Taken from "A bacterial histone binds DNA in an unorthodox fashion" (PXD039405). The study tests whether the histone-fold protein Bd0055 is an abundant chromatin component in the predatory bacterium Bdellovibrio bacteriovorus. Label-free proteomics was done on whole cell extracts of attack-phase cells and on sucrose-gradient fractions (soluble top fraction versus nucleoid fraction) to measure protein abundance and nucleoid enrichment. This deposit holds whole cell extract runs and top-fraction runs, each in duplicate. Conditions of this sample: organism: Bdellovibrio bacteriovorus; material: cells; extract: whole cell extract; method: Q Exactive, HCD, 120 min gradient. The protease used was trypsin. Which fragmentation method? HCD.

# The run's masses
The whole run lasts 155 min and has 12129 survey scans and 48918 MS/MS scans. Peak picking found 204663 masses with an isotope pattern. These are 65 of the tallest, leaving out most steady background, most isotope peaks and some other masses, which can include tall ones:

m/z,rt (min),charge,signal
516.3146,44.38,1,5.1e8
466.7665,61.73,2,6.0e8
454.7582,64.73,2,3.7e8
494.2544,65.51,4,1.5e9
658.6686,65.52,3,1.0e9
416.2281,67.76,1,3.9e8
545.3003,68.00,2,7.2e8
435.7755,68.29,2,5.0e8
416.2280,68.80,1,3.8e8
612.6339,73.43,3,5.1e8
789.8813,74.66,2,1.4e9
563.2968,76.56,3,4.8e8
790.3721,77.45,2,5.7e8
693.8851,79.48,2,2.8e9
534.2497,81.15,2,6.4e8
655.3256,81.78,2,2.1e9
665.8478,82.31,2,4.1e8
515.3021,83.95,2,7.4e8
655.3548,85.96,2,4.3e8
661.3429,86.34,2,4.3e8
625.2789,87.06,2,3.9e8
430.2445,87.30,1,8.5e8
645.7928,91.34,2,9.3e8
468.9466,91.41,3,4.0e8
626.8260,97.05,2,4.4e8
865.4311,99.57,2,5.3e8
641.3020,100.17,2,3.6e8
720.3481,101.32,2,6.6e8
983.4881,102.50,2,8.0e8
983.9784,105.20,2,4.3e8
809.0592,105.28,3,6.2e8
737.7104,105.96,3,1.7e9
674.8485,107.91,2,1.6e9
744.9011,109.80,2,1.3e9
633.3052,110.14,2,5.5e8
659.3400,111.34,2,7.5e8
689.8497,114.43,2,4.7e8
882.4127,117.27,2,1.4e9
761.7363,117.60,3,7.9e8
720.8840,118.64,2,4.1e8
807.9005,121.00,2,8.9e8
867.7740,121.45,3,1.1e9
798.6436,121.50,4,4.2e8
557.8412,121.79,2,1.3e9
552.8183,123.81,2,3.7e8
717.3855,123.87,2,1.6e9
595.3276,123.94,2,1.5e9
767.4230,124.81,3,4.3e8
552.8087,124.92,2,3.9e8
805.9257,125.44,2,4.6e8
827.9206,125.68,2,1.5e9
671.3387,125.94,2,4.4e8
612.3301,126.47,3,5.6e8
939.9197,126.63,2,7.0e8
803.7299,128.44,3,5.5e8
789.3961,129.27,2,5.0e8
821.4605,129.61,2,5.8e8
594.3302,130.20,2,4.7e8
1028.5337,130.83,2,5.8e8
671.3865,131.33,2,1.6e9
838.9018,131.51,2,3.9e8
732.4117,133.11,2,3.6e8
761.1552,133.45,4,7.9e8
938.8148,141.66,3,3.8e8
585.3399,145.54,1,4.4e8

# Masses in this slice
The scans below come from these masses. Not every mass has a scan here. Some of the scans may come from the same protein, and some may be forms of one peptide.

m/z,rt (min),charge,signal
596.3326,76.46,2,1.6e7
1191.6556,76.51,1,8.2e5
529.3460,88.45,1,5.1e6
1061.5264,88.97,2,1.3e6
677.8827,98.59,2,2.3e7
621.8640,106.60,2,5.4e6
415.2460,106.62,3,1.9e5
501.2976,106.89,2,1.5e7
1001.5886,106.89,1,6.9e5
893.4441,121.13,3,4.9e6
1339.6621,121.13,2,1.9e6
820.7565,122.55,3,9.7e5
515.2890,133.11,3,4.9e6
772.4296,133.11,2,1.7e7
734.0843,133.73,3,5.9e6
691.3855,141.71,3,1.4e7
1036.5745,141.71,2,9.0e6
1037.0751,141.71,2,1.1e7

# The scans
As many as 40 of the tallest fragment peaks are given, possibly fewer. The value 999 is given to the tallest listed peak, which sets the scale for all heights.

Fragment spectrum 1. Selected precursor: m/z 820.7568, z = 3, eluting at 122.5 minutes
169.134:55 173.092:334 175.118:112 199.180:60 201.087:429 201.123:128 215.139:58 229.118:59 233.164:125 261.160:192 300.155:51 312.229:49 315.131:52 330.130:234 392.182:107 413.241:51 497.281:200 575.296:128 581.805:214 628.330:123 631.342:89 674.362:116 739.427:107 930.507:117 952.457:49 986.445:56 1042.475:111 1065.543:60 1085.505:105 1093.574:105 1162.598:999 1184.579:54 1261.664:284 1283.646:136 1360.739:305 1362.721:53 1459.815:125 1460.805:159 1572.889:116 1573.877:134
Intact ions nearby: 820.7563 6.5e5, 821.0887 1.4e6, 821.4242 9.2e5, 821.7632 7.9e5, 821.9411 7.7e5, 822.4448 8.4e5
Matched peaks: 175.118 y1 | 497.281 y4 | 739.427 y6 | 1065.543 y8 | 1162.598 y9 | 581.805 y9²⁺ | 1261.664 y10 | 631.342 y10²⁺ | 1360.739 y11 | 1459.815 y12 | 1572.889 y13 | 201.087 b2 | 330.130 b3 | 173.092 a2 | 300.155 int DAI | 312.229 int LVV | 315.131 int GADA | 413.241 int DAIL
ID: AEEMGADAILVVVPYYNKPPQR (confident)

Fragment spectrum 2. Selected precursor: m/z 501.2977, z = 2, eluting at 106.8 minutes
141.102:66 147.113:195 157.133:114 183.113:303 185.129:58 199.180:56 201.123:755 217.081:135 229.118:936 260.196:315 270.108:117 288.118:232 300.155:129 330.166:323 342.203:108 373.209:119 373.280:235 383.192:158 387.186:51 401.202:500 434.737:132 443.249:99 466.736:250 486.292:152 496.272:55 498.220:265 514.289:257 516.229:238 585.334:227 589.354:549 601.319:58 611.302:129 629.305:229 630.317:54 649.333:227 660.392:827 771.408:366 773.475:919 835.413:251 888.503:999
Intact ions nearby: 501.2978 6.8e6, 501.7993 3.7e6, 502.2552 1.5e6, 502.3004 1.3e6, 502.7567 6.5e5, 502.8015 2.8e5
Matched peaks: 147.113 y1 | 260.196 y2 | 373.280 y3 | 589.354 y5 | 660.392 y6 | 773.475 y7 | 888.503 y8 | 229.118 b2 | 342.203 b3 | 611.302 b6-H2O | 201.123 a2 | 157.133 int LA-CO | 185.129 int LA | 217.081 int SE | 270.108 int ASE-H2O | 288.118 int ASE | 300.155 int DLA | 330.166 int SEI | 387.186 int DLAS | 401.202 int LASE | 443.249 int SEII
ID: IDLASEIIK (confident)

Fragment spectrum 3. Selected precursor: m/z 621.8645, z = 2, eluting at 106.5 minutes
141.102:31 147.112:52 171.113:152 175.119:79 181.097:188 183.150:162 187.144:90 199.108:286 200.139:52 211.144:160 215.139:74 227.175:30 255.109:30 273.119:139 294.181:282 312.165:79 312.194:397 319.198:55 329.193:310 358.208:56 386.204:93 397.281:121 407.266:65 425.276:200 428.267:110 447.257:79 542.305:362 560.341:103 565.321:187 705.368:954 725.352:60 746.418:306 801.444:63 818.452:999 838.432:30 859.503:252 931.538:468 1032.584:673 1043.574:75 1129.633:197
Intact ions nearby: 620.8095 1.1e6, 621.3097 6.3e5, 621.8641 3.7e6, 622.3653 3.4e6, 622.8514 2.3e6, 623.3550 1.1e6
Matched peaks: 175.119 y1 | 329.193 y3 | 542.305 y5 | 705.368 y6 | 818.452 y7 | 931.538 y8 | 1032.584 y9 | 1129.633 y10 | 565.321 y10²⁺ | 211.144 b2 | 312.194 b3 | 425.276 b4 | 312.165 y3-NH3 | 294.181 b3-H2O | 407.266 b4-H2O | 183.150 a2 | 397.281 a4 | 171.113 int PT-CO | 181.097 int PT-H2O | 187.144 int TI-CO | 199.108 int PT | 215.139 int TI | 227.175 int IL
ID: IPTILYNVPGR (fairly confident)
Probable second peptide in the scan: ASNLIWLQATK (2+, m/z 622.85): 147.112 y1 | 273.119 b3 | 319.198 y3 | 386.204 b4 | 447.257 y4 | 560.341 y5 | 746.418 y6 | 859.503 y7

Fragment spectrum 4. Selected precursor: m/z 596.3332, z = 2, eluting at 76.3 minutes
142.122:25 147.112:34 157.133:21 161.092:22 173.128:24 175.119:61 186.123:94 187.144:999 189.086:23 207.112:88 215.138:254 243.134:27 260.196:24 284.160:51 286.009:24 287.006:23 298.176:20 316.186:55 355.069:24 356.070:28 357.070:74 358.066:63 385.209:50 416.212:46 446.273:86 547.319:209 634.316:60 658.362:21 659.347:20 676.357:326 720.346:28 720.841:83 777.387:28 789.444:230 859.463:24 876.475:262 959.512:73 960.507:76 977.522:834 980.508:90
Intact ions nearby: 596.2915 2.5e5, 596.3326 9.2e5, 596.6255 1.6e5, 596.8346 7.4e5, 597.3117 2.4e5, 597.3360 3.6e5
Matched peaks: 175.119 y1 | 446.273 y4 | 547.319 y5 | 676.357 y6 | 789.444 y7 | 876.475 y8 | 977.522 y9 | 215.138 b2 | 316.186 b3 | 959.512 y9-H2O | 960.507 y9-NH3 | 298.176 b3-H2O | 385.209 b4-H2O | 187.144 a2 | 161.092 int TS-CO | 189.086 int TS | 243.134 int LE
ID: TITSLETGTIR (confident)

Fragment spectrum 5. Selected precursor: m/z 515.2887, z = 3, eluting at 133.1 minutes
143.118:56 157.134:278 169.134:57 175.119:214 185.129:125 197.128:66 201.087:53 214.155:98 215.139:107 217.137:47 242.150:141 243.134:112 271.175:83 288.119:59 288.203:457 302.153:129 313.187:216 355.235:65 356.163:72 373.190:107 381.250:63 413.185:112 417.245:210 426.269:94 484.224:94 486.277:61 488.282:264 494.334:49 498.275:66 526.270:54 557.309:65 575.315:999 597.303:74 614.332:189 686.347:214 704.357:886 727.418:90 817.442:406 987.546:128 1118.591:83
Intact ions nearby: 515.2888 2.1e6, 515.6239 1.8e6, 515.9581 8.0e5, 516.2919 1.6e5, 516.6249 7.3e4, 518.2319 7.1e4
Matched peaks: 175.119 y1 | 288.203 y2 | 417.245 y3 | 488.282 y4 | 575.315 y5 | 704.357 y6 | 817.442 y7 | 987.546 y9 | 1118.591 y10 | 185.129 b2 | 313.187 b3 | 426.269 b4 | 557.309 b5 | 614.332 b6 | 727.418 b7 | 271.175 y2-NH3 | 686.347 y6-H2O | 597.303 b6-NH3 | 157.134 a2 | 201.087 int AE | 214.155 int LQ-CO | 215.139 int LE-CO | 242.150 int LQ | 243.134 int LE | 288.119 int ESA | 302.153 int LMG | 355.235 int LQL | 373.190 int QLM | 486.277 int LQLM
ID: ALQLMGILESAELR (confident)

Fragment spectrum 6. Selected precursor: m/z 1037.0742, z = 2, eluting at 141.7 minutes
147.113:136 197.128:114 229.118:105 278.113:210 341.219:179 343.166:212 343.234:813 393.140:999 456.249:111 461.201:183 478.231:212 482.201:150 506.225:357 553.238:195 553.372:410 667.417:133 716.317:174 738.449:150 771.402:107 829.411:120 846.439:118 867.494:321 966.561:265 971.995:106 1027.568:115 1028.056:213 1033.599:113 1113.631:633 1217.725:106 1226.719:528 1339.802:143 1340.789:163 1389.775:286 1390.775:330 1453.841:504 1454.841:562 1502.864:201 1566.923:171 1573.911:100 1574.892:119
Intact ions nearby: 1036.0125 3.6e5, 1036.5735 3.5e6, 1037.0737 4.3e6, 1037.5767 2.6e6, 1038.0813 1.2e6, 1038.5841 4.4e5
Matched peaks: 147.113 y1 | 343.234 y3 | 553.372 y5 | 667.417 y6 | 738.449 y7 | 867.494 y8 | 966.561 y9 | 1113.631 y10 | 1226.719 y11 | 1339.802 y12 | 1453.841 y13 | 1566.923 y14 | 278.113 b2 | 393.140 b3 | 506.225 b4 | 846.439 b7 | 829.411 b7-NH3 | 478.231 a4 | 1027.568 p-H2O²⁺ | 1028.056 p-NH3²⁺ | 197.128 int PV | 229.118 int DL | 341.219 int LIN | 1454.841 y13 M+1
ID: YNDLINLLFVEANPIPVK with an M+1 precursor (fairly confident)

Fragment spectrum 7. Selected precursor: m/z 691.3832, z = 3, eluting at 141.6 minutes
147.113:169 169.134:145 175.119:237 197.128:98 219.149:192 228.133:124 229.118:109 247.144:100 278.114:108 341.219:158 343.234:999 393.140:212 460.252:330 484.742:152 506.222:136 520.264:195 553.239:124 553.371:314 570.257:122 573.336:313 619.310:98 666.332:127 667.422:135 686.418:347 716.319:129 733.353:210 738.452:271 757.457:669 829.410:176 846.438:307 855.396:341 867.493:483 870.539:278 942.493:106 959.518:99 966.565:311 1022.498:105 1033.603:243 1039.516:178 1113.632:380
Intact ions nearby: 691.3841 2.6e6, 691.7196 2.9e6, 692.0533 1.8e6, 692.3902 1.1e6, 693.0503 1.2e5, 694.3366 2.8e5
Matched peaks: 147.113 y1 | 343.234 y3 | 553.371 y5 | 667.422 y6 | 738.452 y7 | 867.493 y8 | 966.565 y9 | 1113.632 y10 | 278.114 b2 | 393.140 b3 | 506.222 b4 | 619.310 b5 | 733.353 b6 | 846.438 b7 | 959.518 b8 | 716.319 b6-NH3 | 829.410 b7-NH3 | 942.493 b8-NH3 | 169.134 int PV-CO | 197.128 int PV | 219.149 int FV-CO | 228.133 int IN | 229.118 int DL | 247.144 int FV | 341.219 int LIN
ID: YNDLINLLFVEANPIPVK (confident)

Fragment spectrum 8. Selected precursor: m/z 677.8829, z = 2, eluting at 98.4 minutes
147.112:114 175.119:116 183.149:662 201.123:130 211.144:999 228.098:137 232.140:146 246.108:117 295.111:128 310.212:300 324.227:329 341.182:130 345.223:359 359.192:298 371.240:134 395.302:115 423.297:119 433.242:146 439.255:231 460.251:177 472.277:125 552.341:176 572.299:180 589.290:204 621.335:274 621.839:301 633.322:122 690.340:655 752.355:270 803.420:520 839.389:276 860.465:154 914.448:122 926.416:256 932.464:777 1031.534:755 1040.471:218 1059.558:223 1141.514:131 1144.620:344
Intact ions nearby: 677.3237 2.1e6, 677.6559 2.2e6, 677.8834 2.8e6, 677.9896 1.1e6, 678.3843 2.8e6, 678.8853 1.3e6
Matched peaks: 147.112 y1 | 433.242 y4 | 633.322 y6 | 690.340 y7 | 803.420 y8 | 932.464 y9 | 1031.534 y10 | 1144.620 y11 | 621.335 y12²⁺ | 211.144 b2 | 324.227 b3 | 423.297 b4 | 552.341 b5 | 201.123 y2-NH3 | 914.448 y9-H2O | 183.149 a2 | 395.302 a4 | 310.212 int PLV | 439.255 int PLVE | 621.839 y12²⁺ M+1
ID: LPLVELGAENTAK (confident)

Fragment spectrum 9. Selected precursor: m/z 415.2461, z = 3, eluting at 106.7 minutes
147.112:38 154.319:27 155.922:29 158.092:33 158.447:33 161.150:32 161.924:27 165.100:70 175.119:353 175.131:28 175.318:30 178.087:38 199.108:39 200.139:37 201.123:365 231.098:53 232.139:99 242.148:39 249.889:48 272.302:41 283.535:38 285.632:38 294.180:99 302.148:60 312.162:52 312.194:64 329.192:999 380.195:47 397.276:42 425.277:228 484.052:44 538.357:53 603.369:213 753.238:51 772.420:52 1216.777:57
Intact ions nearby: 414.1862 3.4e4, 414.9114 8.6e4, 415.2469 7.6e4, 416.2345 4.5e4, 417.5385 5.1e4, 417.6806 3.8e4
Matched peaks: 175.119 y1 | 232.139 y2 | 329.192 y3 | 165.100 y3²⁺ | 312.194 b3 | 425.277 b4 | 538.357 b5 | 158.092 y1-NH3 | 312.162 y3-NH3 | 294.180 b3-H2O | 199.108 int PT
ID: IPTILYNVPGR with an M+1 precursor (fairly confident)

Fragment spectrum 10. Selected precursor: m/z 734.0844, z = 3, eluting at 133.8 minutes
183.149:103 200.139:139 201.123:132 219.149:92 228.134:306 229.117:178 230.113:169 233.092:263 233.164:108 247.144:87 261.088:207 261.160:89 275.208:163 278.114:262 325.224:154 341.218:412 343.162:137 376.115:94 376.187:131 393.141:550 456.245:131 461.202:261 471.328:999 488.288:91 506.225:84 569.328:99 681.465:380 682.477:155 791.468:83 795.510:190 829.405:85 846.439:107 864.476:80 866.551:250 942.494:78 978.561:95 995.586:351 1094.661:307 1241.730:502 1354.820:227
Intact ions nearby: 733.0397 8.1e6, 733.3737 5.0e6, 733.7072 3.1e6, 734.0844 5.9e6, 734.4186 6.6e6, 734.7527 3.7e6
Compared with scan 7, the neutral mass is about 128.10 Da heavier. Shared peaks include scan 7's b2, b3, b4 and b7. Shifted by that mass: scan 7's y3 to 471.328 (y4 here), y5 to 681.465 (y6 here), y6 to 795.510 (y7 here), y7 to 866.551 (y8 here), y8 to 995.586 (y9 here).
Matched peaks: 275.208 y2 | 471.328 y4 | 681.465 y6 | 795.510 y7 | 866.551 y8 | 995.586 y9 | 1094.661 y10 | 1241.730 y11 | 1354.820 y12 | 791.468 y14²⁺ | 278.114 b2 | 393.141 b3 | 506.225 b4 | 846.439 b7 | 978.561 y9-NH3 | 261.088 b2-NH3 | 376.115 b3-NH3 | 829.405 b7-NH3 | 942.494 b8-NH3 | 200.139 int IN-CO | 201.123 int DL-CO | 219.149 int FV-CO | 228.134 int IN | 229.117 int DL | 233.164 int LF-CO | 247.144 int FV | 261.160 int LF | 325.224 int PVK | 341.218 int LIN | 343.162 int NDL | 376.187 int FVE | 456.245 int NDLI | 488.288 int NLLF
ID: YNDLINLLFVEANPIPVKK (confident)

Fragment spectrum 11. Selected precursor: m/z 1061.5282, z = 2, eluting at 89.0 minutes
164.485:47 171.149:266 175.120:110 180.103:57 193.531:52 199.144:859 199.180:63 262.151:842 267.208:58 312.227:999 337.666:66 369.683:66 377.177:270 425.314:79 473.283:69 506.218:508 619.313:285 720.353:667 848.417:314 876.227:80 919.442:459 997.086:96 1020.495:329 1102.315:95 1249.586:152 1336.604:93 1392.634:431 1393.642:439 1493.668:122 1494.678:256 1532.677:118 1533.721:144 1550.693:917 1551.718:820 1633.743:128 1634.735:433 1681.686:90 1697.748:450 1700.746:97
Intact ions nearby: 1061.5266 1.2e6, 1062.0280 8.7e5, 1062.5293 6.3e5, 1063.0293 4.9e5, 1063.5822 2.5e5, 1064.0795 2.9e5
Matched peaks: 175.120 y1 | 262.151 y2 | 377.177 y3 | 506.218 y4 | 619.313 y5 | 720.353 y6 | 848.417 y7 | 919.442 y8 | 1020.495 y9 | 1392.634 y13 | 1493.668 y14 | 1550.693 y15 | 1697.748 y16 | 199.144 b2 | 312.227 b3 | 425.314 b4 | 1532.677 y15-H2O | 1633.743 y16-CH4SO | 171.149 a2 | 1393.642 y13 M+1
ID: VVLIM(ox)GTGSNNTAQTIEDSR (confident)

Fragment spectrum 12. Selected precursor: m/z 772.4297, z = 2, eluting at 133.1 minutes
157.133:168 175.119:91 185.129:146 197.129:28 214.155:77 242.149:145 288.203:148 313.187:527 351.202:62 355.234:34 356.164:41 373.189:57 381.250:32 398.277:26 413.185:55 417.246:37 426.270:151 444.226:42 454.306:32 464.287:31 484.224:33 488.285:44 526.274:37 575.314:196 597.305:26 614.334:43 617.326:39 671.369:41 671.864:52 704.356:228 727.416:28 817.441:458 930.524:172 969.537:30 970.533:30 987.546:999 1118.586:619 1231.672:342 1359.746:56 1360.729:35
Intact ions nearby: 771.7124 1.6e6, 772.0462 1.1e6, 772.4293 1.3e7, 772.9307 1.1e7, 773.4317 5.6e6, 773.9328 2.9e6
Same neutral mass as scan 5, in a different charge state and at about the same time. Recurring here: scan 5's y2, y3, y4, y5, y6, y7, y9 and y10.
Matched peaks: 175.119 y1 | 288.203 y2 | 417.246 y3 | 488.285 y4 | 575.314 y5 | 704.356 y6 | 817.441 y7 | 930.524 y8 | 987.546 y9 | 1118.586 y10 | 1231.672 y11 | 185.129 b2 | 313.187 b3 | 426.270 b4 | 614.334 b6 | 727.416 b7 | 969.537 b9 | 671.369 y12-H2O²⁺ | 597.305 b6-NH3 | 157.133 a2 | 398.277 a4 | 214.155 int LQ-CO | 242.149 int LQ | 355.234 int LQL | 373.189 int QLM | 970.533 b9 M+1
ID: ALQLMGILESAELR (confident)

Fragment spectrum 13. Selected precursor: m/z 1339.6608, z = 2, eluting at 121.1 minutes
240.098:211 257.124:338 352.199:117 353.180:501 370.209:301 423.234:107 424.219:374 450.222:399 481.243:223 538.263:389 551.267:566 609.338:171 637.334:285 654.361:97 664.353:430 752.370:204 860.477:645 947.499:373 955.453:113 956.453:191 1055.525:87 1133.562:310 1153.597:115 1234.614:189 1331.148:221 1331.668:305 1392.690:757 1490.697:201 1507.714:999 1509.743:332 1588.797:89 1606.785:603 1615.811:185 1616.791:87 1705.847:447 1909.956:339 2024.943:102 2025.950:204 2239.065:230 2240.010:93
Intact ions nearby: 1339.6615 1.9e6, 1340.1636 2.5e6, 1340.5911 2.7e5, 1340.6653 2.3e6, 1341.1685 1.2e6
Matched peaks: 450.222 y4 | 551.267 y5 | 664.353 y6 | 860.477 y8 | 947.499 y9 | 1133.562 y11 | 1234.614 y12 | 1392.690 y14 | 1507.714 y15 | 1606.785 y16 | 1705.847 y17 | 1909.956 y19 | 2024.943 y20 | 257.124 b2 | 370.209 b3 | 654.361 b7 | 1490.697 y15-NH3 | 1588.797 y16-H2O | 240.098 b2-NH3 | 352.199 b3-H2O | 353.180 b3-NH3 | 423.234 b4-H2O | 424.219 b4-NH3 | 481.243 b5-NH3 | 538.263 b6-NH3 | 637.334 b7-NH3 | 752.370 b8-NH3 | 955.453 b10-H2O | 956.453 b10-NH3 | 1055.525 b11-NH3 | 1153.597 b12-H2O | 1331.148 p-NH3²⁺ | 2025.950 y20 M+1
ID: QQLAGGVDGFVVN(deam)GTTGESPVLTSSEK (confident)

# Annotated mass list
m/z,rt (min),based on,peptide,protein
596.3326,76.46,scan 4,TITSLETGTIR,dapA
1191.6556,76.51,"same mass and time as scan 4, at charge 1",TITSLETGTIR,dapA
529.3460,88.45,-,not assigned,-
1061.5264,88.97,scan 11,VVLIM(ox)GTGSNNTAQTIEDSR,dapA
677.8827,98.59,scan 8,LPLVELGAENTAK,dapA
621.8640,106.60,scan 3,IPTILYNVPGR,dapA
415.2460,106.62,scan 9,IPTILYNVPGR with an M+1 precursor,dapA
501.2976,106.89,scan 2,IDLASEIIK,dapA
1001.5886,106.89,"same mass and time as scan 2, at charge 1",IDLASEIIK,dapA
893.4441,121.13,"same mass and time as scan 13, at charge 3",QQLAGGVDGFVVN(deam)GTTGESPVLTSSEK,dapA
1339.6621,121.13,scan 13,QQLAGGVDGFVVN(deam)GTTGESPVLTSSEK,dapA
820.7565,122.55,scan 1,AEEMGADAILVVVPYYNKPPQR,dapA
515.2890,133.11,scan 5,ALQLMGILESAELR,dapA
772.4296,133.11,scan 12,ALQLMGILESAELR,dapA
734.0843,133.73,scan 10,YNDLINLLFVEANPIPVKK,dapA
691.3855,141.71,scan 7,YNDLINLLFVEANPIPVK,dapA
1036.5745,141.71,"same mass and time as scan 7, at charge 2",YNDLINLLFVEANPIPVK,dapA
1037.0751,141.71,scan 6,YNDLINLLFVEANPIPVK with an M+1 precursor,dapA

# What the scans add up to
- Scans 1, 2, 3, 4, 5, 6, 7, 8, 9, 10, 11, 12 and 13: 10 peptides of 4-hydroxy-tetrahydrodipicolinate synthase (dapA, Q6MRM9). These scans cover residues 31-57, 72-91, 93-114, 129-150, 168-176 and 237-282 of its 293 residues.